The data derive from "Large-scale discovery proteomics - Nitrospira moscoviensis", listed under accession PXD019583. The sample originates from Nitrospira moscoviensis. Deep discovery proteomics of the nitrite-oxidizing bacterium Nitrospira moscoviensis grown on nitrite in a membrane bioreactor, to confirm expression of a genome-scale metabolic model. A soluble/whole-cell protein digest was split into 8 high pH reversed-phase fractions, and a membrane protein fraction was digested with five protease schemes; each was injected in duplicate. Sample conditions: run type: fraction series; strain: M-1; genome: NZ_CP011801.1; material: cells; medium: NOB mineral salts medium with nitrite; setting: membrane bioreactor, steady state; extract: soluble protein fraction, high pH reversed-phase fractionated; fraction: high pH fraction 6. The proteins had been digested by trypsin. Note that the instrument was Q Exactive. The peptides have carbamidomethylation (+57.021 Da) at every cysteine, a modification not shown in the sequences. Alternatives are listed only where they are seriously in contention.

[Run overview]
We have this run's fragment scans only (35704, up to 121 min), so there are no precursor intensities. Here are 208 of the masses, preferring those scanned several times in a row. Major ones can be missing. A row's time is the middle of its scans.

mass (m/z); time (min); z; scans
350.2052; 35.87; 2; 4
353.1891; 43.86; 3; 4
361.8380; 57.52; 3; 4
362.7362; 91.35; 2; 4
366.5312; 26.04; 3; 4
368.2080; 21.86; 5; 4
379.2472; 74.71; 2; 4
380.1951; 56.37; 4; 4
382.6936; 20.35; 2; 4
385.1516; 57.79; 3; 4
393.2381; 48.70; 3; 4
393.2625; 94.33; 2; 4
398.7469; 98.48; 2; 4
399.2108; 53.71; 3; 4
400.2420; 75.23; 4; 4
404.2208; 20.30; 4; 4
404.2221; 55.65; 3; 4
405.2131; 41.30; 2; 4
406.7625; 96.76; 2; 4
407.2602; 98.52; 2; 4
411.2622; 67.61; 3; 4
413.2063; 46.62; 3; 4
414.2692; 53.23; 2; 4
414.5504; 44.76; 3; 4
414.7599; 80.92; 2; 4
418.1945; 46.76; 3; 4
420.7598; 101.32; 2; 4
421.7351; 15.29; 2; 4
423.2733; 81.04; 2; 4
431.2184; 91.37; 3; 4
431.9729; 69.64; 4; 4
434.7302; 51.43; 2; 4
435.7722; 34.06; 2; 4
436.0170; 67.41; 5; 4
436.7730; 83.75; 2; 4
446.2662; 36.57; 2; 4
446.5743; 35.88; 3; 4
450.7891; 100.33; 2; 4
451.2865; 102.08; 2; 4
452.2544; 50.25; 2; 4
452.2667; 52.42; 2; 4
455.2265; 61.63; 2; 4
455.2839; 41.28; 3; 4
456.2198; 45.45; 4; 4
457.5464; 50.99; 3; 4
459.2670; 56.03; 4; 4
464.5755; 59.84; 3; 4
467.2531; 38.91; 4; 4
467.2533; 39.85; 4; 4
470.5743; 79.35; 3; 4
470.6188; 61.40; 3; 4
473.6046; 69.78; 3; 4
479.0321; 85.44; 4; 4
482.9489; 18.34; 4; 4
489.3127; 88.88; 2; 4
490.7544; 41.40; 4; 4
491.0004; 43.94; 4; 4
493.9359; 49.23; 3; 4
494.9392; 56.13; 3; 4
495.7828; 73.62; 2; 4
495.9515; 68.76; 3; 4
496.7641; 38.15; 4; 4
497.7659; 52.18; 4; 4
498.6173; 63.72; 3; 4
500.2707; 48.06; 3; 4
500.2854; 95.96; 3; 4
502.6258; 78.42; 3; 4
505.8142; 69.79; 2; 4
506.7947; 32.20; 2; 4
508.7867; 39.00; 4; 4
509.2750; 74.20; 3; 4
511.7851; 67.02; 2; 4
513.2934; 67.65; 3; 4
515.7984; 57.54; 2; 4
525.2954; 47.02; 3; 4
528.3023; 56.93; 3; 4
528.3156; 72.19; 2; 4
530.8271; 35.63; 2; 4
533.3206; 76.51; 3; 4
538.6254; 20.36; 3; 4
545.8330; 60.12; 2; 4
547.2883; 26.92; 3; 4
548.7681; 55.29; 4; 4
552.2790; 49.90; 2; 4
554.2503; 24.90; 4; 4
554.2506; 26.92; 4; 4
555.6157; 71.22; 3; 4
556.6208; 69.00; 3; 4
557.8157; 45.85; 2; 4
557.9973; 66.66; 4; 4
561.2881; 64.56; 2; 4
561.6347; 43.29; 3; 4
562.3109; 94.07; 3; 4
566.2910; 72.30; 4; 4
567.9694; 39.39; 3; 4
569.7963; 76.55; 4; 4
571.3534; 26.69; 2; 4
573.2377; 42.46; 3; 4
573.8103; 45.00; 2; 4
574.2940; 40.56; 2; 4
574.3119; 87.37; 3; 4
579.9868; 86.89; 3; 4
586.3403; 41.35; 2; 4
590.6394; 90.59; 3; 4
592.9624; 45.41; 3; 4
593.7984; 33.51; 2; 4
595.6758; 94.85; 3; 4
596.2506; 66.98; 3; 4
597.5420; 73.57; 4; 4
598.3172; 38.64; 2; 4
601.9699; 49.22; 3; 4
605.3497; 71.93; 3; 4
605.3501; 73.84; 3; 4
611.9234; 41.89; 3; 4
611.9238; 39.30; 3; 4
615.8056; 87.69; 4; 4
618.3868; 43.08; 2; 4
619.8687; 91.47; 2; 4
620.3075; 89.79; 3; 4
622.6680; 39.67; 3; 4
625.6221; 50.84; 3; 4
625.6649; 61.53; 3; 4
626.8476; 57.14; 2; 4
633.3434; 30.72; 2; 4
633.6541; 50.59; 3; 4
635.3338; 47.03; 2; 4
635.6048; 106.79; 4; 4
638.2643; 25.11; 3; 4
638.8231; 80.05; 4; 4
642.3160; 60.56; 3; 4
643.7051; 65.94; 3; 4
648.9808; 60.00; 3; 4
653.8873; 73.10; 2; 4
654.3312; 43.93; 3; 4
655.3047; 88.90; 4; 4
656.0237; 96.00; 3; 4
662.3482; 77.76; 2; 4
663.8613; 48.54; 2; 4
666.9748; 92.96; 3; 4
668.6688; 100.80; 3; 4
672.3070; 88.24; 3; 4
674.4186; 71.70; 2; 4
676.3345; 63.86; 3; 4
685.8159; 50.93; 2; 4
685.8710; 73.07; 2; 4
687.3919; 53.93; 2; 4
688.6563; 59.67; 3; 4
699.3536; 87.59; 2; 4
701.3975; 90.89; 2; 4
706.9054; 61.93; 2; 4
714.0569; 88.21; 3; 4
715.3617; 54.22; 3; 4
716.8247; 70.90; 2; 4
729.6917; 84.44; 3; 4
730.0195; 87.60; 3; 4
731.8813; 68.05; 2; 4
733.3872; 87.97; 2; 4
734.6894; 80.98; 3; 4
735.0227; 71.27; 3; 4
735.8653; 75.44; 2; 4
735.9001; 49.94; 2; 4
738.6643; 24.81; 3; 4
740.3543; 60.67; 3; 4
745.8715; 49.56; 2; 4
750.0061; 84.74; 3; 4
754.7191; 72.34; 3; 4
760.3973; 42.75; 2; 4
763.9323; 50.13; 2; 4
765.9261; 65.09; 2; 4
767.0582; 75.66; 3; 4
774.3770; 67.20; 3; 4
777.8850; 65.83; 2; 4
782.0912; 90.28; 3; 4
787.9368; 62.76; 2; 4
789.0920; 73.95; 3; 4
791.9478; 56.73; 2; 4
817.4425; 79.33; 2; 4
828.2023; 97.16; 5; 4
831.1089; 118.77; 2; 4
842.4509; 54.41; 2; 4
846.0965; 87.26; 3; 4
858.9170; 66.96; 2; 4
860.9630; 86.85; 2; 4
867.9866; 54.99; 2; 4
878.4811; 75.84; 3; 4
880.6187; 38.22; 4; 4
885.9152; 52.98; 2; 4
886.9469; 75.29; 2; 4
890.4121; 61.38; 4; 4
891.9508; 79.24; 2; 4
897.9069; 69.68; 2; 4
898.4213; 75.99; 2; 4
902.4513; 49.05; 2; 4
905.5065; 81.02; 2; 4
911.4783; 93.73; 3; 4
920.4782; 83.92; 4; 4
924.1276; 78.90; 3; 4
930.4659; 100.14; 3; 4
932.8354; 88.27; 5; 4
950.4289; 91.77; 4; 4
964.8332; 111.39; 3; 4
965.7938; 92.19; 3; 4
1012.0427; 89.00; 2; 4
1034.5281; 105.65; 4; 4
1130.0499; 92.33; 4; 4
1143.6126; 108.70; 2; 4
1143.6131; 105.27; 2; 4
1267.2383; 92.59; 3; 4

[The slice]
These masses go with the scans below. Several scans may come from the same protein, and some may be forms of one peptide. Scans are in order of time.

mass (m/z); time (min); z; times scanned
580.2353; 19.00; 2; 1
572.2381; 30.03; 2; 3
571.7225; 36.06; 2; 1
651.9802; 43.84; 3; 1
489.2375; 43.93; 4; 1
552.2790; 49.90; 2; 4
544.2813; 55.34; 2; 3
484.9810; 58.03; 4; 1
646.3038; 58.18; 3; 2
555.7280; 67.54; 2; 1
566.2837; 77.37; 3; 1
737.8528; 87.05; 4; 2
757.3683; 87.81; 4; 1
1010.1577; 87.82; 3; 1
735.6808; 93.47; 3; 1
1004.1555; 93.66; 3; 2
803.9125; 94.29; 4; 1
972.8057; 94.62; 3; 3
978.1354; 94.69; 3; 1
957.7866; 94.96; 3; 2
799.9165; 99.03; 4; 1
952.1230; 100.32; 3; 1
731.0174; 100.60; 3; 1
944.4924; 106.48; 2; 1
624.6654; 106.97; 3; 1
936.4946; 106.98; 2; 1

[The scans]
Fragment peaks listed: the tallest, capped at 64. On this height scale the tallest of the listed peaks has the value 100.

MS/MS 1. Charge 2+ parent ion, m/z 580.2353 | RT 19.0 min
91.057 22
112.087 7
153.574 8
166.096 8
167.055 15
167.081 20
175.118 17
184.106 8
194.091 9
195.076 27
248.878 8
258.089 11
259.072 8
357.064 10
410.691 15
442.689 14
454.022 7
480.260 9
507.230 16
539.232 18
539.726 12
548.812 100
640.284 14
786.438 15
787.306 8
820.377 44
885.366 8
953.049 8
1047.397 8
Leading candidate: QM(ox)PM(ox)CGFTR (99%)
Source protein: Glutaredoxin (grxD, A0A0K2GHQ0)
Fragment matches: immonium R-NH3 = 112.087, y1 = 175.118, b2-H2O = 258.089, b2-NH3 = 259.072, y7-CH4SO++ = 410.691, y7++ = 442.689, y4 = 480.260, y5 = 640.284, y7-CH4SO = 820.377

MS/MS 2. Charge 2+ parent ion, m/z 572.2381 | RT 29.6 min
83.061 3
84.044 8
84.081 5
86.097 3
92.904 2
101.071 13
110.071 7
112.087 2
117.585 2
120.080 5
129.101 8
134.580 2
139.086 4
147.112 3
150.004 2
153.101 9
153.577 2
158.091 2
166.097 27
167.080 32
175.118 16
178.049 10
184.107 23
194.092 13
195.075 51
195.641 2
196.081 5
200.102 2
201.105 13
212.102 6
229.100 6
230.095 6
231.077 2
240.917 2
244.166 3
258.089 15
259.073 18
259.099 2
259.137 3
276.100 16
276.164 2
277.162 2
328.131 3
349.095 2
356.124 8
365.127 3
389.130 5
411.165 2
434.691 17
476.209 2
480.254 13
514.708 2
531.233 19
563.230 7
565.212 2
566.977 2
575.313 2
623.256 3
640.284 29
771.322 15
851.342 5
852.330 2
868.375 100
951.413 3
Against scan 1, the neutral mass is about 15.99 Da lighter. Recurring here: scan 1's y1, y4 and y5. Moved by the same mass, divided by the ion's charge: scan 1's y7++ to 434.691.
Leading candidate: QM(ox)PMCGFTR (99%)
Source protein: Glutaredoxin (grxD, A0A0K2GHQ0)
Fragment matches: immonium Q-NH3 = 84.044, a1 = 101.071, immonium R-NH3 = 112.087, immonium F = 120.080, y1-NH3 = 158.091, y1 = 175.118, int. PM-CO = 201.105, b2-CH4SO = 212.102, int. PM = 229.100, b2-H2O = 258.089, b2-NH3 = 259.073, y2-NH3 = 259.137, b2 = 276.100, y2 = 276.164, int. MCG = 349.095, b3-NH3 = 356.124, int. CGF = 365.127, int. PMC = 389.130, y7++ = 434.691, y4 = 480.254, prec-H2O++ = 563.230, y5-NH3 = 623.256, y5 = 640.284, y6 = 771.322, y7-NH3 = 851.342, y7 = 868.375, y8-CH4SO = 951.413

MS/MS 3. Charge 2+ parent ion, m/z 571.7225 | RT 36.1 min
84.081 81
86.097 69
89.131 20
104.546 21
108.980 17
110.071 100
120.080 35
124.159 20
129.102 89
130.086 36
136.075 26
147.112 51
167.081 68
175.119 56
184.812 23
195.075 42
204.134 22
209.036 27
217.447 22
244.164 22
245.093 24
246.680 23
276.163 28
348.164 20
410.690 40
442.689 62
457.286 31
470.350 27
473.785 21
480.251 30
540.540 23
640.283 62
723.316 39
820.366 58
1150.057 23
Against scan 2, the neutral mass is about 1.03 Da lighter. Shared peaks include that scan's y1, y2, y4 and y5.
Leading candidate: (pyro)-QM(ox)PM(ox)CGFTR (99%)
Source protein: Glutaredoxin (grxD, A0A0K2GHQ0)
Fragment matches: immonium F = 120.080, y1 = 175.119, b2-CH4SO = 195.075, y2 = 276.163, y7-CH4SO++ = 410.690, y7++ = 442.689, y4 = 480.251, y5 = 640.283, y6-CH4SO = 723.316, y7-CH4SO = 820.366

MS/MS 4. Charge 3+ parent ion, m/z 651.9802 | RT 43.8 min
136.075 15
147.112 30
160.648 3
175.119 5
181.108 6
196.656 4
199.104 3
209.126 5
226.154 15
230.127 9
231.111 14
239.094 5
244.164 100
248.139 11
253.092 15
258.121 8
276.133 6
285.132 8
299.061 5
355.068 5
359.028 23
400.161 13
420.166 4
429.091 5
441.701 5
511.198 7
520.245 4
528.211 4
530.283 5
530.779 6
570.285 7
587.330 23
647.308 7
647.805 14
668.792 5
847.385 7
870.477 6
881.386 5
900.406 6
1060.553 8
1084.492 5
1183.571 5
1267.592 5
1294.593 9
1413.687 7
Leading candidate: QFVHDRDWVQFHDPK (90%)
Source protein: MazG nucleotide pyrophosphohydrolase (NITMOv2_3338, A0A0K2GFK4)
Fragment matches: y1 = 147.112, y2-H2O = 226.154, y2 = 244.164, a2 = 248.139, int. HD = 253.092, b2-H2O = 258.121, b2 = 276.133, int. FH = 285.132, int. FHD = 400.161, b10-H2O++ = 647.308, b10-NH3++ = 647.805, b7-NH3 = 881.386, b8 = 1084.492, b10-NH3 = 1294.593

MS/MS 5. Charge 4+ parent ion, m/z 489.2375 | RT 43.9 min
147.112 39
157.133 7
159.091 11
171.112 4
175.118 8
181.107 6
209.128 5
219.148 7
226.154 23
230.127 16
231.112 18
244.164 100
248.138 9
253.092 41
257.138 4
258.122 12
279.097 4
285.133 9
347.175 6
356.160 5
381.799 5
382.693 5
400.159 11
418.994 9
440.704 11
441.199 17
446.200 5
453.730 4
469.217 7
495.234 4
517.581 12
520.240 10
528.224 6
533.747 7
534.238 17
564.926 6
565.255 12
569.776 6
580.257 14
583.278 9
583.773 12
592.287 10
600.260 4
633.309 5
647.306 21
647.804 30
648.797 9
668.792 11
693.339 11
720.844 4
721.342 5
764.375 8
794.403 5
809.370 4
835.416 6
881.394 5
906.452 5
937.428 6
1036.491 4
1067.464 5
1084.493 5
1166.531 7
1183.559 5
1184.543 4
The same neutral mass as scan 4, at another charge and at about the same time. Recurring here: that scan's b8, y1 and y2.
Leading candidate: QFVHDRDWVQFHDPK (90%)
Source protein: MazG nucleotide pyrophosphohydrolase (NITMOv2_3338, A0A0K2GFK4)
Fragment matches: y1 = 147.112, immonium W = 159.091, y2-H2O = 226.154, y2 = 244.164, a2 = 248.138, int. HD = 253.092, int. FH-CO = 257.138, b2-H2O = 258.122, int. FH = 285.133, int. FHD = 400.159, b7-H2O++ = 440.704, b7-NH3++ = 441.199, b4-NH3 = 495.234, b8-H2O++ = 533.747, b8-NH3++ = 534.238, b9-H2O++ = 583.278, b9-NH3++ = 583.773, b9++ = 592.287, b10-H2O++ = 647.306, b10-NH3++ = 647.804, b11-H2O++ = 720.844, b11-H2O++ M+1 = 721.342, b7-NH3 = 881.394, b8-NH3 = 1067.464, b8 = 1084.493, b9-NH3 = 1166.531, b9 = 1183.559

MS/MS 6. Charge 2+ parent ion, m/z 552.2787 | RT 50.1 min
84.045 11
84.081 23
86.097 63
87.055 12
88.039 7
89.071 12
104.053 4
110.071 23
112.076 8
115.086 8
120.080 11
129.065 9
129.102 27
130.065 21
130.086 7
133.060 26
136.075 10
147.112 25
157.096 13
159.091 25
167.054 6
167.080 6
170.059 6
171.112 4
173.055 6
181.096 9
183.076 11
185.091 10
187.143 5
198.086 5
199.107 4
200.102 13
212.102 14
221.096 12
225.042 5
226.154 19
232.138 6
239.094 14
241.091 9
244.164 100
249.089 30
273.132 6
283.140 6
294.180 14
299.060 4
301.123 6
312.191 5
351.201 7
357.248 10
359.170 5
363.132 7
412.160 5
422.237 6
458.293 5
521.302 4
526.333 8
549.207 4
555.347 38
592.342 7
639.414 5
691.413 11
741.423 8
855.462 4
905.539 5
Leading candidate: M(ox)TNWPTLPK (99%)
Source protein: Glutaredoxin (grxD, A0A0K2GHQ0)
Fragment matches: immonium K-NH3 = 84.081, immonium L/I = 86.097, immonium N = 87.055, immonium M = 104.053, y1-H2O = 129.102, y1-NH3 = 130.086, y1 = 147.112, immonium W = 159.091, int. PT-CO = 171.112, int. PT-H2O = 181.096, b2-CH4SO = 185.091, int. PT = 199.107, a2 = 221.096, y2-H2O = 226.154, y2 = 244.164, b2 = 249.089, int. PTL = 312.191, y3 = 357.248, b3 = 363.132, y4 = 458.293, b4 = 549.207, y5 = 555.347, y6 = 741.423, y7 = 855.462
Apparently also in the isolation window: AQTIVAVAGFK [z=2] - b2 = 200.102, y2 = 294.180, y3 = 351.201, y4 = 422.237, y5 = 521.302, y6 = 592.342, y7 = 691.413, y9 = 905.539

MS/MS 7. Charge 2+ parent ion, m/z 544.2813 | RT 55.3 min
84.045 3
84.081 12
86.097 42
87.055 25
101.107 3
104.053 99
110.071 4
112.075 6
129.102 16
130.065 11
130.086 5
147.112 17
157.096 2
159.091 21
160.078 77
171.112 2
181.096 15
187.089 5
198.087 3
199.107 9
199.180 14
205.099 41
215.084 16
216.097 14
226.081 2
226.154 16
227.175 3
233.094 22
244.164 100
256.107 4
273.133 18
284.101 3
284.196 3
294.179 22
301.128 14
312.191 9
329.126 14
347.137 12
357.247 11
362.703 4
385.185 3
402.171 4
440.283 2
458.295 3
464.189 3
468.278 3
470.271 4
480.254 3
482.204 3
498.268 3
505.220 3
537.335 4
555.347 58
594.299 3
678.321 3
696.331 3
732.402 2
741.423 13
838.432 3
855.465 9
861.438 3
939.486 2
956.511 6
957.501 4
Compared with scan 6, the neutral mass is about 15.99 Da lighter. Recurring here: that scan's y1, y2, y3, y4, y5, y6 and y7. Shifted by that mass: that scan's b2 to 233.094, b3 to 347.137.
Leading candidate: MTNWPTLPK (99%)
Source protein: Glutaredoxin (grxD, A0A0K2GHQ0)
Fragment matches: immonium K-NH3 = 84.081, immonium L/I = 86.097, immonium N = 87.055, immonium K = 101.107, immonium M = 104.053, y1-H2O = 129.102, y1-NH3 = 130.086, y1 = 147.112, immonium W = 159.091, int. PT-CO = 171.112, int. PT-H2O = 181.096, int. TN-H2O = 198.087, int. PT = 199.107, a2 = 205.099, b2-H2O = 215.084, int. TN = 216.097, y2-H2O = 226.154, b2 = 233.094, y2 = 244.164, int. NW-CO = 273.133, int. PTL-H2O = 294.179, int. NW = 301.128, int. PTL = 312.191, b3-H2O = 329.126, b3 = 347.137, y3 = 357.247, y6-NH3++ = 362.703, int. WPT = 385.185, y4-H2O = 440.283, y4 = 458.295, int. WPTL = 498.268, y5-H2O = 537.335, y5 = 555.347, y6 = 741.423, y7 = 855.465, y8-NH3 = 939.486, y8 = 956.511

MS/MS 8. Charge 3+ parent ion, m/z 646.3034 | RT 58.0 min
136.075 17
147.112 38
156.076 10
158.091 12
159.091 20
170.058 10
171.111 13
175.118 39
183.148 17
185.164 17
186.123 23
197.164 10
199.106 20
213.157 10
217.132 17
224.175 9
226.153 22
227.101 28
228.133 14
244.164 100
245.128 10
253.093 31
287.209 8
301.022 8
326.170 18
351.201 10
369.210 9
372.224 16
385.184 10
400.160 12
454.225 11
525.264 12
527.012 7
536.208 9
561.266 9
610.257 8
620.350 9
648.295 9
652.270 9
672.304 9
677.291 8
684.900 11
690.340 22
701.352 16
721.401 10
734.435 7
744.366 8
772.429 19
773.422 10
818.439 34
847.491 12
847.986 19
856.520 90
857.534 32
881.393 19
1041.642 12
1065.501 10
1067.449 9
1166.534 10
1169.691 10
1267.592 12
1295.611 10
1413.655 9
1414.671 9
Compared with scan 4, the neutral mass is about 17.03 Da lighter. Recurring here: that scan's y1 and y2. Moved by the same mass: that scan's b8 to 1067.449.
Leading candidate: (pyro)-QFVHDRDWVQFHDPK (90%)
Source protein: MazG nucleotide pyrophosphohydrolase (NITMOv2_3338, A0A0K2GFK4)
Fragment matches: y1 = 147.112, immonium W = 159.091, y2-H2O = 226.153, y2 = 244.164, b5 = 610.257, b7 = 881.393, b8 = 1067.449, b9 = 1166.534

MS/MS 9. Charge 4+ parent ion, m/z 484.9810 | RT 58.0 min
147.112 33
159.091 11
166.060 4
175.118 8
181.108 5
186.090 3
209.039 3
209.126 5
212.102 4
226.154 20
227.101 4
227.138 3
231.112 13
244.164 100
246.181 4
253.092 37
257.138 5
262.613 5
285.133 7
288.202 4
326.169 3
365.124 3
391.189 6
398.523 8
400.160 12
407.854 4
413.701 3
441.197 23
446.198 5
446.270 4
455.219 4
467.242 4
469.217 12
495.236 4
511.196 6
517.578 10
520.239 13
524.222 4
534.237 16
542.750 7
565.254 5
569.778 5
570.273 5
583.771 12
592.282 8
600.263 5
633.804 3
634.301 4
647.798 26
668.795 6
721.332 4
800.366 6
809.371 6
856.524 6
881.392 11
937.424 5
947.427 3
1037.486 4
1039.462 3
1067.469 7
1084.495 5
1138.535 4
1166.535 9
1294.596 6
Same neutral mass as scan 8, at another charge and at about the same time. Shared peaks include scan 8's b7, b8, b9, y1 and y2.
Leading candidate: (pyro)-QFVHDRDWVQFHDPK (99%)
Source protein: MazG nucleotide pyrophosphohydrolase (NITMOv2_3338, A0A0K2GFK4)
Fragment matches: y1 = 147.112, immonium W = 159.091, y2-H2O = 226.154, y2-NH3 = 227.138, a2 = 231.112, y2 = 244.164, int. HD = 253.092, int. FH-CO = 257.138, int. FH = 285.133, y9+++ = 391.189, int. FHD = 400.160, b7++ = 441.197, a4 = 467.242, b4 = 495.236, int. HDRD = 524.222, b8++ = 534.237, b13+++ = 565.254, b9++ = 583.771, b10++ = 647.798, b11++ = 721.332, b7 = 881.392, b8 = 1067.469, a9 = 1138.535, b9 = 1166.535, b10 = 1294.596

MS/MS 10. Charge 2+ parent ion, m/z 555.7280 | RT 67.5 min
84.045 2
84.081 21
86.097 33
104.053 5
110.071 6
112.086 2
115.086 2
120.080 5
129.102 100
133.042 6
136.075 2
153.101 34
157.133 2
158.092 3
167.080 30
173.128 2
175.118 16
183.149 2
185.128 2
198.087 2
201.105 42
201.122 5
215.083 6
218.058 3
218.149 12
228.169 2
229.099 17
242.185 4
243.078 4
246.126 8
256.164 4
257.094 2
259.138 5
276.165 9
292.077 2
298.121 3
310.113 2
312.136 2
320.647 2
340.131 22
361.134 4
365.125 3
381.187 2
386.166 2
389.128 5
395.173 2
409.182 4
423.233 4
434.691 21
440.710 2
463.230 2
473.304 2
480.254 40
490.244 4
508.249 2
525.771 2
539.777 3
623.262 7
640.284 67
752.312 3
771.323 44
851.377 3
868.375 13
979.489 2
Relative to scan 3, this peptide measures about 31.99 Da lighter. The peaks in common include scan 3's y1, y2, y4 and y5.
Leading candidate: (pyro)-QMPMCGFTR (99%)
Source protein: Glutaredoxin (grxD, A0A0K2GHQ0)
Fragment matches: a1 = 84.045, immonium M = 104.053, immonium R-NH3 = 112.086, immonium F = 120.080, immonium C(cam) = 133.042, y1-NH3 = 158.092, y1 = 175.118, int. MP-CO = 201.105, a2 = 215.083, int. CG = 218.058, int. MP = 229.099, b2 = 243.078, y2-NH3 = 259.138, y2 = 276.165, int. MC = 292.077, a3 = 312.136, y5++ = 320.647, b3 = 340.131, int. CGF = 365.125, y6++ = 386.166, int. PMC = 389.128, y3 = 423.233, y7++ = 434.691, y4-NH3 = 463.230, y4 = 480.254, y5-NH3 = 623.262, y5 = 640.284, y6 = 771.323, y7 = 868.375

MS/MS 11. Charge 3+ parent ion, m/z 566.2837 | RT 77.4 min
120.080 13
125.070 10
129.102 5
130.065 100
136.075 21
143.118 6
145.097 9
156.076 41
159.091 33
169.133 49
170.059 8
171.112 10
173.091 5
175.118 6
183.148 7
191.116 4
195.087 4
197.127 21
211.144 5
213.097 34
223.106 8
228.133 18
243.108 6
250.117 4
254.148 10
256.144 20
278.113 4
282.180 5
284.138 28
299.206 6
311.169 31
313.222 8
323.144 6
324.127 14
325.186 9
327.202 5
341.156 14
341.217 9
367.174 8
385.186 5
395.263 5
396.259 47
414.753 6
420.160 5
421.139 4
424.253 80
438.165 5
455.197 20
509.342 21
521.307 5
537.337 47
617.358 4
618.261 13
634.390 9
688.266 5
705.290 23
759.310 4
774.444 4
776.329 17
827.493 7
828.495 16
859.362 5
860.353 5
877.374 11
Leading candidate: PVGGLIPWTASYNQGH (99%)
Source protein: Uncharacterized protein (NITMOv2_4475, A0A0K2GIZ3)
Fragment matches: immonium Y = 136.075, int. GL-CO = 143.118, int. TA-CO = 145.097, y1 = 156.076, immonium W = 159.091, a2 = 169.133, int. GL = 171.112, int. TA = 173.091, int. IP-CO = 183.148, y2-H2O = 195.087, b2 = 197.127, int. IP = 211.144, y2 = 213.097, int. GGL = 228.133, int. NQ = 243.108, int. YN-CO = 250.117, b3 = 254.148, int. PW-CO = 256.144, int. YN = 278.113, int. PW = 284.138, b4 = 311.169, y3-H2O = 323.144, y3-NH3 = 324.127, int. VGGL = 327.202, y3 = 341.156, int. GGLI = 341.217, int. PWT-H2O = 367.174, int. PWT = 385.186, a5 = 396.259, b5 = 424.253, y4 = 455.197, a6 = 509.342, b6 = 537.337, y5 = 618.261, b7 = 634.390, y6-NH3 = 688.266, y6 = 705.290, y7 = 776.329, y8-H2O = 859.362, y8-NH3 = 860.353, y8 = 877.374

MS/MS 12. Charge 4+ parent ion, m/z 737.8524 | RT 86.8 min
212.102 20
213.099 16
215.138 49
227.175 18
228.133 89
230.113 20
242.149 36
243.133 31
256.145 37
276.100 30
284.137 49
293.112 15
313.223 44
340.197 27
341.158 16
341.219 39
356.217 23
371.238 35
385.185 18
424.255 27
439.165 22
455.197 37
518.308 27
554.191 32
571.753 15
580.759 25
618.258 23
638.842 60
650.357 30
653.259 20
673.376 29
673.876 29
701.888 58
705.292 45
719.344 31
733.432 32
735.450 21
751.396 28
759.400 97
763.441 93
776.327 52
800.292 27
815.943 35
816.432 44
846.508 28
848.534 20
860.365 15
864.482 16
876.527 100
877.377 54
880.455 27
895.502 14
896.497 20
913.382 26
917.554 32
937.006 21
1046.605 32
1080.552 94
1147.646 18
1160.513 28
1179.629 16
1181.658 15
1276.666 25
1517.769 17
Compared with scan 11, this peptide measures about 1251.55 Da heavier. The peaks in common include that scan's y2, y3, y4, y5, y6, y7 and y8.
Leading candidate: M(ox)QYDVM(ox)IPGGKPVGGLIPWTASYNQGH (99%)
Source protein: Uncharacterized protein (NITMOv2_4475, A0A0K2GIZ3)
Fragment matches: b2-CH4SO = 212.102, y2 = 213.099, int. GGL = 228.133, b2 = 276.100, int. PGGK = 340.197, y3 = 341.158, int. GGLI = 341.219, int. PWT = 385.185, int. PVGGL = 424.255, b3 = 439.165, y4 = 455.197, b4 = 554.191, y10-H2O++ = 571.753, y10++ = 580.759, y5 = 618.258, b5 = 653.259, y6 = 705.292, y7 = 776.327, b6 = 800.292, y8-NH3 = 860.365, y8 = 877.377, b7 = 913.382, y10 = 1160.513

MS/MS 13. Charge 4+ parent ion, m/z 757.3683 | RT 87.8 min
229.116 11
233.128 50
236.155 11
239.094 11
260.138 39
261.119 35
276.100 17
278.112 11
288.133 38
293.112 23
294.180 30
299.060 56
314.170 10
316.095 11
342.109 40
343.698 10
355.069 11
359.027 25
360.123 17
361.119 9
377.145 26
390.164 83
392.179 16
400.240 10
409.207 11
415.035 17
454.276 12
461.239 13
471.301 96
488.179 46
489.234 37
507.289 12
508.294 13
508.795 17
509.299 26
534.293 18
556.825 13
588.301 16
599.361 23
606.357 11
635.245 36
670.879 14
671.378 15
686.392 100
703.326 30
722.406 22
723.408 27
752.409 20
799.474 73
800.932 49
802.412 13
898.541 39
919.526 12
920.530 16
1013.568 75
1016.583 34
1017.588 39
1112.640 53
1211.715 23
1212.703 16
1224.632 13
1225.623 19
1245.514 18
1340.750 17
Leading candidate: ETM(ox)QFFDKYGYPYEVVDVLSQPAKR (90%)
Source protein: Glutaredoxin (grxD, A0A0K2GHQ0)
Fragment matches: int. EV = 229.116, y4++ = 236.155, int. M(ox)Q = 276.100, int. YE = 293.112, int. VVD = 314.170, y6++ = 343.698, b3-H2O = 360.123, int. TM(ox)Q = 377.145, int. PYE = 390.164, int. YEV = 392.179, y7++ = 400.240, y4-NH3 = 454.276, y4 = 471.301, b4-H2O = 488.179, int. PYEV = 489.234, y9++ = 507.289, y14+++ = 534.293, y10++ = 556.825, int. PYEVV = 588.301, y5 = 599.361, y11++ = 606.357, b5-H2O = 635.245, y12++ = 670.879, y12++ M+1 = 671.378, y6 = 686.392, int. PYEVVD = 703.326, y13++ = 752.409, y7 = 799.474, y14++ = 800.932, y8 = 898.541, y9 = 1013.568, y10 = 1112.640, y11 = 1211.715, b10-H2O = 1245.514, y12 = 1340.750

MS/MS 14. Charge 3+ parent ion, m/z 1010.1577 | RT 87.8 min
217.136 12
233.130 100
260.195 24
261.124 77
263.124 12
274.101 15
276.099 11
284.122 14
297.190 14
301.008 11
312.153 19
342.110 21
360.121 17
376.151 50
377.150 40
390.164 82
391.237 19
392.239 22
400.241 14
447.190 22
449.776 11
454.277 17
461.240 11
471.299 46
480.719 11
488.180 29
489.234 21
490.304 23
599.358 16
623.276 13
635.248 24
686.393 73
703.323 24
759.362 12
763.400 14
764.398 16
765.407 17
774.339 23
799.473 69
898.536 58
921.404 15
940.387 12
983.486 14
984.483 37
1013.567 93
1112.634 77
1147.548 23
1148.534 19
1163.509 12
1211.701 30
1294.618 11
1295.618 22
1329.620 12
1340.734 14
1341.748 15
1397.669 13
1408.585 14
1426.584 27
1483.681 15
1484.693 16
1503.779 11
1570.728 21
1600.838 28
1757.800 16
Leading candidate: ETM(ox)QFFDKYGYPYEVVDVLSQPAKR selected as M+2 (90%)
Source protein: Glutaredoxin (grxD, A0A0K2GHQ0)
Fragment matches: int. M(ox)Q = 276.099, int. PAK = 297.190, b3-H2O = 360.121, int. PYE = 390.164, y7-H2O++ = 391.237, y7++ = 400.241, y8++ = 449.776, y4-NH3 = 454.277, y4 = 471.299, b4-H2O = 488.180, int. PYEV = 489.234, y5 = 599.358, b5-H2O = 635.248, y6 = 686.393, int. PYEVVD = 703.323, y7 = 799.473, y8 = 898.536, y17-H2O++ = 983.486, y9 = 1013.567, y10 = 1112.634, y11 = 1211.701, y12 = 1340.734, y12 M+1 = 1341.748, b11-H2O = 1408.585, b11 = 1426.584, y14 = 1600.838

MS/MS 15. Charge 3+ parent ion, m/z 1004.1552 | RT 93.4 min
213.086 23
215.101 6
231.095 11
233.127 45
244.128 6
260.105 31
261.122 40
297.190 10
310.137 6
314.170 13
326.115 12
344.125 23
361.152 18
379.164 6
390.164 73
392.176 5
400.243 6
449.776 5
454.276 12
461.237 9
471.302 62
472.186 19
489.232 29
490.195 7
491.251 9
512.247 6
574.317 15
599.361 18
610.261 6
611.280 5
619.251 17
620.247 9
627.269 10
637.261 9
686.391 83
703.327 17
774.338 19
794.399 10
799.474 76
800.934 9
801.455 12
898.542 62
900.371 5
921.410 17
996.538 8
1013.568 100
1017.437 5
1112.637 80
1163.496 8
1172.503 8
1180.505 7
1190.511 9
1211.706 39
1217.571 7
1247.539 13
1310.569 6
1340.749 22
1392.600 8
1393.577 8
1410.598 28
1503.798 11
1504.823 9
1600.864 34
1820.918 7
Against scan 13, this peptide measures about 16.00 Da lighter. The peaks in common include that scan's y7, y7++, y8, y9, y10, y11, y12 and y14++.
Leading candidate: ETMQFFDKYGYPYEVVDVLSQPAKR (99%)
Source protein: Glutaredoxin (grxD, A0A0K2GHQ0)
Fragment matches: b2-H2O = 213.086, int. VD = 215.101, b2 = 231.095, int. YP-CO = 233.127, int. DK = 244.128, int. MQ = 260.105, int. YP = 261.122, int. PAK = 297.190, int. VVD = 314.170, b3-H2O = 344.125, int. TMQ = 361.152, int. PYE = 390.164, y7++ = 400.243, y8++ = 449.776, y4-NH3 = 454.276, y4 = 471.302, b4-H2O = 472.186, int. PYEV = 489.232, b4 = 490.195, int. YEVV = 491.251, int. KYGY = 512.247, y5 = 599.361, b5-H2O = 619.251, b5 = 637.261, y6 = 686.391, int. PYEVVD = 703.327, y7 = 799.474, y14++ = 800.934, y8 = 898.542, y9-NH3 = 996.538, y9 = 1013.568, y10 = 1112.637, b9-H2O = 1172.503, b9 = 1190.511, y11 = 1211.706, b10 = 1247.539, y12 = 1340.749, b11-NH3 = 1393.577, b11 = 1410.598, y13 = 1503.798, y14 = 1600.864

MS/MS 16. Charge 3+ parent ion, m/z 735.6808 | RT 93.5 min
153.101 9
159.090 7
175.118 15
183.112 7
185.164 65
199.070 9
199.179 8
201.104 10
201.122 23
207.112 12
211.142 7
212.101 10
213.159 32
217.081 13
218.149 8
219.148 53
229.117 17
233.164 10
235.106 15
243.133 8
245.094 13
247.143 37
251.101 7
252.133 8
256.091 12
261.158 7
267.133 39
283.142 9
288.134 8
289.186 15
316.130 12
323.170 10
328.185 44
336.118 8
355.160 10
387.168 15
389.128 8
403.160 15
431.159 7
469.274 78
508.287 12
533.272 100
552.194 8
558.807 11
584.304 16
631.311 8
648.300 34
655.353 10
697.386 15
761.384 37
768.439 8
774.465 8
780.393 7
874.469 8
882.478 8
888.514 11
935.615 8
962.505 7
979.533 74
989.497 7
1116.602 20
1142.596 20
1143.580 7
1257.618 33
Leading candidate: VFIDGTFYGDTDILDPM(ox)AAK (90%)
Source protein: Glutaredoxin (grxD, A0A0K2GHQ0)
Fragment matches: y2-NH3 = 201.122, y2 = 218.149, a2 = 219.148, b2 = 247.143, y3 = 289.186, int. PM(ox)A = 316.130, int. YGD = 336.118, int. PM(ox)AA = 387.168, int. GDTD = 389.128, int. DPM(ox)A = 431.159, y5-CH4SO = 469.274, y5 = 533.272, y6-CH4SO = 584.304, y6 = 648.300, y7-CH4SO = 697.386, y7 = 761.384, b7 = 780.393, y8 = 874.469, y9 = 989.497
Apparently also in the isolation window: IVDYPNLFGYLR [z=2] - y1 = 175.118, b2 = 213.159, b3 = 328.185, y4 = 508.287, y5 = 655.353, y6 = 768.439, y7 = 882.478, y8 = 979.533, y9 = 1142.596, y10 = 1257.618

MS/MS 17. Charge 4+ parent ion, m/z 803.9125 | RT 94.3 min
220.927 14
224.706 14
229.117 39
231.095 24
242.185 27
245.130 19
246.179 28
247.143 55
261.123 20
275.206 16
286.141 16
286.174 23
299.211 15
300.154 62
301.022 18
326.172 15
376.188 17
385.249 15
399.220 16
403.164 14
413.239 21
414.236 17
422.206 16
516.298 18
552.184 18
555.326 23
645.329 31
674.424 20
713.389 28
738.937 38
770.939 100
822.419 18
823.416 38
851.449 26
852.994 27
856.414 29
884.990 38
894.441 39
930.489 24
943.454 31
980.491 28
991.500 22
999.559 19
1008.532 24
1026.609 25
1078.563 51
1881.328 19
Leading candidate: VFIDGTFYGDTDILDPM(ox)AAKGEIEPLLKK (60%); alternatively another sequence or form (40%)
Source protein: Glutaredoxin (grxD, A0A0K2GHQ0), if the peptide is right
Fragment matches: b2 = 247.143, y2 = 275.206, int. GEI = 300.154, int. LDP = 326.172, y14-CH4SO++ = 738.937, y14++ = 770.939, y16-CH4SO++ = 852.994, y16++ = 884.990, b8 = 943.454, y9 = 1026.609

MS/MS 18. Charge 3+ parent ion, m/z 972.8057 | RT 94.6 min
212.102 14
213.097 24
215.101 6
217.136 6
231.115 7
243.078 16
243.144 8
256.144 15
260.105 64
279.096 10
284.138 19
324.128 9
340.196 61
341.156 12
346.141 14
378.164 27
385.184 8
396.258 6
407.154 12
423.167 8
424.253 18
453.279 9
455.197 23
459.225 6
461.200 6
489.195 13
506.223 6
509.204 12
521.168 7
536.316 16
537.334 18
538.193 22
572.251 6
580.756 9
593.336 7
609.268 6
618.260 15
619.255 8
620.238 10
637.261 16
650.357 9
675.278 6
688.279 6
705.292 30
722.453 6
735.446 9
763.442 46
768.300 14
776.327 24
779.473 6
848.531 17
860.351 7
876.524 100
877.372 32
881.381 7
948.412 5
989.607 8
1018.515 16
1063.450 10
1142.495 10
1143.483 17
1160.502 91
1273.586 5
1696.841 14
Against scan 12, this peptide measures about 31.99 Da lighter. Recurring here: that scan's y3, y4, y5, y6, y7, y8, y10 and y10++. Shifted by that mass: that scan's b6 to 768.300, b7 to 881.381.
Leading candidate: MQYDVMIPGGKPVGGLIPWTASYNQGH (99%)
Source protein: Uncharacterized protein (NITMOv2_4475, A0A0K2GIZ3)
Fragment matches: int. PGG = 212.102, y2 = 213.097, int. DV = 215.101, int. VM = 231.115, b2-NH3 = 243.078, int. GGK = 243.144, int. PW-CO = 256.144, b2 = 260.105, int. YD = 279.096, int. PW = 284.138, y3-NH3 = 324.128, int. PGGK = 340.196, y3 = 341.156, int. DVM = 346.141, int. YDV = 378.164, int. PWT = 385.184, int. QYD = 407.154, b3 = 423.167, int. PVGGL = 424.253, y4 = 455.197, int. DVMI = 459.225, int. QYDV = 506.223, int. YDVM = 509.204, b4-NH3 = 521.168, int. PGGKPV = 536.316, int. PVGGLI = 537.334, b4 = 538.193, y10++ = 580.756, a5 = 609.268, y5 = 618.260, b5-H2O = 619.255, b5-NH3 = 620.238, b5 = 637.261, y6 = 705.292, b6 = 768.300, y7 = 776.327, y8-NH3 = 860.351, y8 = 877.372, b7 = 881.381, y20++ = 1018.515, y9 = 1063.450, y10-H2O = 1142.495, y10-NH3 = 1143.483, y10 = 1160.502, y11 = 1273.586, y16 = 1696.841

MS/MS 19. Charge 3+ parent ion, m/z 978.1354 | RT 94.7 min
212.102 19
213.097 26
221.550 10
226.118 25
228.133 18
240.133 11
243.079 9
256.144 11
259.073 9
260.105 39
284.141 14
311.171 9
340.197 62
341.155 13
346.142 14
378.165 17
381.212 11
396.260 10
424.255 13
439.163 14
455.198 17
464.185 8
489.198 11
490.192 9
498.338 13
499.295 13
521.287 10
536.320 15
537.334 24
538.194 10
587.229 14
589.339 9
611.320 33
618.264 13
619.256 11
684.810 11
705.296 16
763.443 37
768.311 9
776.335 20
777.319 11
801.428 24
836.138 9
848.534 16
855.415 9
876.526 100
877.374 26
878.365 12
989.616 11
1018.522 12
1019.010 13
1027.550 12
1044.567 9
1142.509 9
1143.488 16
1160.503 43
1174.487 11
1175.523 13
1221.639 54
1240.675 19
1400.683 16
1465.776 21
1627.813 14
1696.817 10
Against scan 12, this peptide measures about 16.00 Da lighter. Recurring here: that scan's y2, y3, y4, y5, y6, y7, y8 and y10. Moved by the same mass: that scan's b2 to 260.105, b4 to 538.194.
Leading candidate: MQYDVM(ox)IPGGKPVGGLIPWTASYNQGH (90%)
Source protein: Uncharacterized protein (NITMOv2_4475, A0A0K2GIZ3)
Fragment matches: int. PGG = 212.102, y2 = 213.097, int. GGL = 228.133, b2-NH3 = 243.079, b2 = 260.105, int. PVGG = 311.171, int. PGGK = 340.197, y3 = 341.155, int. YDV = 378.165, int. PVGGL = 424.255, y4 = 455.198, int. PGGKPV = 536.320, int. PVGGLI = 537.334, b4 = 538.194, y5 = 618.264, b5-H2O = 619.256, y6 = 705.296, y7 = 776.335, y8 = 877.374, y20++ = 1018.522, y10-H2O = 1142.509, y10-NH3 = 1143.488, y10 = 1160.503, y16 = 1696.817

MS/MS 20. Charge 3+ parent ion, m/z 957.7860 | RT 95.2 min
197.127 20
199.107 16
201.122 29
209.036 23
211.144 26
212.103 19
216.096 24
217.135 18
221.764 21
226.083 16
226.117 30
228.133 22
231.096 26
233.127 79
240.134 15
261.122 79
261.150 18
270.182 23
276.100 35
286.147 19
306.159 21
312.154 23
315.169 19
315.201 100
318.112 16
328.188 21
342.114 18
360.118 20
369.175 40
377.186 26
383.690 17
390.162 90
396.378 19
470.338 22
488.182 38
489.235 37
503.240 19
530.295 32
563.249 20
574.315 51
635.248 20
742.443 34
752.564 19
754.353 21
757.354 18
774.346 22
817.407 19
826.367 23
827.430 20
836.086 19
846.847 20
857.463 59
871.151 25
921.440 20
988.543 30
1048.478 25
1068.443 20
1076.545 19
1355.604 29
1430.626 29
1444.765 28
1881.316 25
Leading candidate: ETM(ox)QFFDKYGYPYEVVDVLSQPAK selected as M+1 (90%)
Source protein: Glutaredoxin (grxD, A0A0K2GHQ0)
Fragment matches: y2-NH3 = 201.122, b2 = 231.096, y3 = 315.201, int. EVV = 328.188, b3-H2O = 360.118, int. PYE = 390.162, b4-H2O = 488.182, int. PYEV = 489.235, y5 = 530.295, b5-H2O = 635.248, y7 = 742.443, y8 = 857.463, y13 = 1444.765

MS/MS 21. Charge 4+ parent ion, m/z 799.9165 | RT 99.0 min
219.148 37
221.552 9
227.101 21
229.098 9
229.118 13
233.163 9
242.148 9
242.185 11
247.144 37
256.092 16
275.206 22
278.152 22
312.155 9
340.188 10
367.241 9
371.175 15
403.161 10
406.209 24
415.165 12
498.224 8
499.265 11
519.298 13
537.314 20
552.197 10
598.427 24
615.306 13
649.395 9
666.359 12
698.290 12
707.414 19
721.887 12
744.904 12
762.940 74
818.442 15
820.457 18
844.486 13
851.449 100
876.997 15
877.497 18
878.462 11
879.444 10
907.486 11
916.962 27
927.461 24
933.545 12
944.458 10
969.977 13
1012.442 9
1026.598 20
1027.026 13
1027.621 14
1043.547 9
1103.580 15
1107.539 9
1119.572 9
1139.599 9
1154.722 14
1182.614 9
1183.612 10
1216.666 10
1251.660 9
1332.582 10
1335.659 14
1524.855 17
Leading candidate: VFIDGTFYGDTDILDPMAAKGEIEPLLKK (90%)
Source protein: Glutaredoxin (grxD, A0A0K2GHQ0)
Fragment matches: a2 = 219.148, b2 = 247.144, y2 = 275.206, int. IEP = 340.188, int. PMAA = 371.175, int. DPMA = 415.165, int. PMAAK = 499.265, y5 = 598.427, b6-H2O = 615.306, y14++ = 762.940, y15++ = 820.457, y16++ = 876.997, y16++ M+1 = 877.497, y17++ = 933.545, y10 = 1154.722, y14 = 1524.855

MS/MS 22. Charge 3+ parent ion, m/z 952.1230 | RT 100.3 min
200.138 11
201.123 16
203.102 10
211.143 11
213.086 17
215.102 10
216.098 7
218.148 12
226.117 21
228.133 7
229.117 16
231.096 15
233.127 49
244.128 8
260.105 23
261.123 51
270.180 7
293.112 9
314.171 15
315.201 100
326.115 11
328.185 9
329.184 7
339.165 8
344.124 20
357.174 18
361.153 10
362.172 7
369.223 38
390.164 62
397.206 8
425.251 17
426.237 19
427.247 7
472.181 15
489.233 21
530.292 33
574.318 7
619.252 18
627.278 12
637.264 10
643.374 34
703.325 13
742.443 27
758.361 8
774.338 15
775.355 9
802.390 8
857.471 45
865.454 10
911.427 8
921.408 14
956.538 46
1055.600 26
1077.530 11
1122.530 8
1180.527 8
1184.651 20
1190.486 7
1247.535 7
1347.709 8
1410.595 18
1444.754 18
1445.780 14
Compared with scan 15, the neutral mass is about 156.10 Da lighter. Recurring here: scan 15's b2, b5, b10 and b11. Shifted by that mass: scan 15's y4 to 315.201 (y3 here), y6 to 530.292 (y5 here), y7 to 643.374 (y6 here), y8 to 742.443 (y7 here), y9 to 857.471 (y8 here).
Leading candidate: ETMQFFDKYGYPYEVVDVLSQPAK (99%)
Source protein: Glutaredoxin (grxD, A0A0K2GHQ0)
Fragment matches: y2-H2O = 200.138, y2-NH3 = 201.123, a2 = 203.102, b2-H2O = 213.086, int. VD = 215.102, int. SQ = 216.098, y2 = 218.148, int. QP = 226.117, int. EV = 229.117, b2 = 231.096, int. YP-CO = 233.127, int. DK = 244.128, int. MQ = 260.105, int. YP = 261.123, int. YE = 293.112, int. VVD = 314.171, y3 = 315.201, int. EVV = 328.185, b3-H2O = 344.124, int. TMQ = 361.153, int. PYE = 390.164, y4-H2O = 425.251, y4-NH3 = 426.237, b4-H2O = 472.181, int. PYEV = 489.233, y5 = 530.292, b5-H2O = 619.252, b5 = 637.264, y6 = 643.374, int. PYEVVD = 703.325, y7 = 742.443, y8 = 857.471, y9 = 956.538, y10 = 1055.600, y11 = 1184.651, b10 = 1247.535, y12 = 1347.709, b11 = 1410.595, y13 = 1444.754

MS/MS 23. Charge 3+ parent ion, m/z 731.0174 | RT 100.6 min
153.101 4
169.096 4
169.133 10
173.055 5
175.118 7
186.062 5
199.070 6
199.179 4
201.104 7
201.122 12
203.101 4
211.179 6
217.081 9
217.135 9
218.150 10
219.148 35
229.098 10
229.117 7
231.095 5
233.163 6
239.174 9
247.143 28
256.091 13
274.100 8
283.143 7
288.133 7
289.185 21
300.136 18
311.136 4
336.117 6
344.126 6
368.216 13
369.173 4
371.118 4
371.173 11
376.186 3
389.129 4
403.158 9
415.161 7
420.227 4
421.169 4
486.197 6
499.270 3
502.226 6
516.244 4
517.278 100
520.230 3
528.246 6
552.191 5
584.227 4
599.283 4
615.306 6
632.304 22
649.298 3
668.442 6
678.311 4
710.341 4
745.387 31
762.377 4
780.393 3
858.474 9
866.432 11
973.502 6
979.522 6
Leading candidate: VFIDGTFYGDTDILDPMAAK selected as M+2 (99%)
Source protein: Glutaredoxin (grxD, A0A0K2GHQ0)
Fragment matches: int. DG = 173.055, int. DT-H2O = 199.070, int. PM-CO = 201.104, y2-NH3 = 201.122, int. DT = 217.081, y2 = 218.150, a2 = 219.148, int. PM = 229.098, int. ID = 229.117, b2 = 247.143, int. DGT-H2O = 256.091, int. DGT = 274.100, int. FY-CO = 283.143, y3 = 289.185, int. PMA = 300.136, int. FY = 311.136, int. YGD = 336.117, int. DPM = 344.126, int. PMAA = 371.173, int. FID = 376.186, int. GDTD = 389.129, int. DPMA = 415.161, y4 = 420.227, int. DGTF = 421.169, y5 = 517.278, b6-H2O = 615.306, y6 = 632.304, y7 = 745.387, b7-H2O = 762.377, b7 = 780.393, y8 = 858.474, y9 = 973.502

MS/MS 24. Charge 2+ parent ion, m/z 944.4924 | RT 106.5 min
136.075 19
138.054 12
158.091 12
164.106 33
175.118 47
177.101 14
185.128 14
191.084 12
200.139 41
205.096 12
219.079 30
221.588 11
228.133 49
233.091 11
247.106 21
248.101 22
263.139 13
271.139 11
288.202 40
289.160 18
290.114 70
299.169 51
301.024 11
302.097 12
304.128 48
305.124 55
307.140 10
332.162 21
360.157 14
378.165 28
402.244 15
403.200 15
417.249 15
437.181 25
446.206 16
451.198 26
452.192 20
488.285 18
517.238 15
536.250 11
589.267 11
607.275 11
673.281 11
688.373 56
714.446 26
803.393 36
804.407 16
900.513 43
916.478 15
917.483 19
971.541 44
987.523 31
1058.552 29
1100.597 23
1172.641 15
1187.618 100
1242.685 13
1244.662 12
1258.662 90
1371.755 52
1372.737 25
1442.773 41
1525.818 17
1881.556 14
Leading candidate: NLAM(ox)ALASEAGELLAELR (99%)
Source protein: MazG nucleotide pyrophosphohydrolase (NITMOv2_3338, A0A0K2GFK4)
Fragment matches: y1-NH3 = 158.091, y1 = 175.118, int. LA = 185.128, int. AM(ox)-CO = 191.084, a2 = 200.139, int. AM(ox) = 219.079, b2 = 228.133, y2 = 288.202, int. AM(ox)A = 290.114, b3 = 299.169, int. LAM(ox) = 332.162, int. LAM(ox)A = 403.200, y3 = 417.249, b4 = 446.206, y4 = 488.285, b5 = 517.238, y6 = 714.446, y8 = 900.513, y9 = 971.541, y10 = 1100.597, y11 = 1187.618, y12 = 1258.662, y13 = 1371.755, y14 = 1442.773, y15-CH4SO = 1525.818

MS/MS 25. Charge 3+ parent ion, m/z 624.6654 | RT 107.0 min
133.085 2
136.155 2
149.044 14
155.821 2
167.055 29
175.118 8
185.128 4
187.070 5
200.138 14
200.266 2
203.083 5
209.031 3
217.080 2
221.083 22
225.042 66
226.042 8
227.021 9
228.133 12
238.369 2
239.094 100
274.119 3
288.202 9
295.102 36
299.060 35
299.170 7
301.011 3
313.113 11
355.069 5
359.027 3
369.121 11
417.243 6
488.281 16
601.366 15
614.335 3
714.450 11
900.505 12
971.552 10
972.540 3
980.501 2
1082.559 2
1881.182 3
Compared with scan 24, the neutral mass is about 16.00 Da lighter. The peaks in common include scan 24's b3, y1, y2, y3, y4, y6, y8 and y9.
Leading candidate: NLAMALASEAGELLAELR (99%)
Source protein: MazG nucleotide pyrophosphohydrolase (NITMOv2_3338, A0A0K2GFK4)
Fragment matches: y1 = 175.118, a2 = 200.138, b2 = 228.133, int. AMA = 274.119, y2 = 288.202, b3 = 299.170, y3 = 417.243, y4 = 488.281, y5 = 601.366, b6 = 614.335, y6 = 714.450, y8 = 900.505, y9 = 971.552

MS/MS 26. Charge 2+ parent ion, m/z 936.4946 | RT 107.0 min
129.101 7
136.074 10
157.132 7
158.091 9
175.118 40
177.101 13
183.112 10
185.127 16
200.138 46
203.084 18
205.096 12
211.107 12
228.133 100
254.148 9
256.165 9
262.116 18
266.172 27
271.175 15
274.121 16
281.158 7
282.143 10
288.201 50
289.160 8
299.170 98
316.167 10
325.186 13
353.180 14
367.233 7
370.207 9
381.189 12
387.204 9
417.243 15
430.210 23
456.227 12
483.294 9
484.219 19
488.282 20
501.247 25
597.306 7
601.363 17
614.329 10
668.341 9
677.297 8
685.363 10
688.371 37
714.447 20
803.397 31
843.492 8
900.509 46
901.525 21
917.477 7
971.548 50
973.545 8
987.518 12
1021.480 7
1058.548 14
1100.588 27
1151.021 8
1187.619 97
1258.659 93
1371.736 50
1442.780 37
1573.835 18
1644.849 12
The same neutral mass as scan 25, in a different charge state and at about the same time. Shared peaks include scan 25's y1, y2, y3, y4, y5, y6, y8 and y9.
Leading candidate: NLAMALASEAGELLAELR (99%)
Source protein: MazG nucleotide pyrophosphohydrolase (NITMOv2_3338, A0A0K2GFK4)
Fragment matches: int. LA-CO = 157.132, y1-NH3 = 158.091, y1 = 175.118, int. LA = 185.127, a2 = 200.138, int. AM = 203.084, b2-NH3 = 211.107, b2 = 228.133, int. ALA = 256.165, a3 = 271.175, int. AMA = 274.121, b3-H2O = 281.158, b3-NH3 = 282.143, y2 = 288.201, b3 = 299.170, int. LAM = 316.167, int. LAMA = 387.204, y3 = 417.243, b4 = 430.210, b5-NH3 = 484.219, y4 = 488.282, b5 = 501.247, b6-NH3 = 597.306, y5 = 601.363, b6 = 614.329, b7-NH3 = 668.341, b7 = 685.363, y6 = 714.447, y7 = 843.492, y8 = 900.509, y9 = 971.548, y10 = 1100.588, y11 = 1187.619, y12 = 1258.659, y13 = 1371.736, y14 = 1442.780, y16 = 1644.849

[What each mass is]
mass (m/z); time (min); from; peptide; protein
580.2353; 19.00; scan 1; QM(ox)PM(ox)CGFTR; grxD
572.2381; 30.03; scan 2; QM(ox)PMCGFTR; grxD
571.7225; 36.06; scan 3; (pyro)-QM(ox)PM(ox)CGFTR; grxD
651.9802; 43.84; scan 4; QFVHDRDWVQFHDPK; MazG nucleotide pyrophosphohydrolase (A0A0K2GFK4)
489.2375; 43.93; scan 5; QFVHDRDWVQFHDPK; MazG nucleotide pyrophosphohydrolase (A0A0K2GFK4)
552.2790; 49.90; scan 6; M(ox)TNWPTLPK; grxD
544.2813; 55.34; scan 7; MTNWPTLPK; grxD
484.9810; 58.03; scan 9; (pyro)-QFVHDRDWVQFHDPK; MazG nucleotide pyrophosphohydrolase (A0A0K2GFK4)
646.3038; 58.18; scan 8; (pyro)-QFVHDRDWVQFHDPK; MazG nucleotide pyrophosphohydrolase (A0A0K2GFK4)
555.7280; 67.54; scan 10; (pyro)-QMPMCGFTR; grxD
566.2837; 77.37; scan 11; PVGGLIPWTASYNQGH; Uncharacterized protein (A0A0K2GIZ3)
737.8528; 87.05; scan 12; M(ox)QYDVM(ox)IPGGKPVGGLIPWTASYNQGH; Uncharacterized protein (A0A0K2GIZ3)
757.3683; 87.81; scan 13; ETM(ox)QFFDKYGYPYEVVDVLSQPAKR; grxD
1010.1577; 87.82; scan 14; ETM(ox)QFFDKYGYPYEVVDVLSQPAKR selected as M+2; grxD
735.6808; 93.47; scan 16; VFIDGTFYGDTDILDPM(ox)AAK; grxD
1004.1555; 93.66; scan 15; ETMQFFDKYGYPYEVVDVLSQPAKR; grxD
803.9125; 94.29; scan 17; VFIDGTFYGDTDILDPM(ox)AAKGEIEPLLKK (uncertain); grxD, if the peptide is right
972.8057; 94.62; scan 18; MQYDVMIPGGKPVGGLIPWTASYNQGH; Uncharacterized protein (A0A0K2GIZ3)
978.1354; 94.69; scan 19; MQYDVM(ox)IPGGKPVGGLIPWTASYNQGH; Uncharacterized protein (A0A0K2GIZ3)
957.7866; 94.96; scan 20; ETM(ox)QFFDKYGYPYEVVDVLSQPAK selected as M+1; grxD
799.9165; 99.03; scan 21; VFIDGTFYGDTDILDPMAAKGEIEPLLKK; grxD
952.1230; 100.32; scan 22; ETMQFFDKYGYPYEVVDVLSQPAK; grxD
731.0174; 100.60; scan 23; VFIDGTFYGDTDILDPMAAK selected as M+2; grxD
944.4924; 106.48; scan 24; NLAM(ox)ALASEAGELLAELR; MazG nucleotide pyrophosphohydrolase (A0A0K2GFK4)
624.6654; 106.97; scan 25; NLAMALASEAGELLAELR; MazG nucleotide pyrophosphohydrolase (A0A0K2GFK4)
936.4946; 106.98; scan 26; NLAMALASEAGELLAELR; MazG nucleotide pyrophosphohydrolase (A0A0K2GFK4)

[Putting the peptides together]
- Scans 1, 2, 3, 6, 7, 10, 13, 14, 15, 16, 20, 21, 22 and 23: 6 peptides of Glutaredoxin (grxD, A0A0K2GHQ0). These scans cover residues 27-60 and 66-103 of its 107 residues. Scan 17 may belong here too.
- Scans 4, 5, 8, 9, 24, 25 and 26: 2 peptides of MazG nucleotide pyrophosphohydrolase (NITMOv2_3338, A0A0K2GFK4). These scans cover residues 13-45 of its 115 residues.
- Scans 11, 12, 18 and 19: 2 peptides of Uncharacterized protein (NITMOv2_4475, A0A0K2GIZ3). These scans cover residues 192-218 of its 218 residues.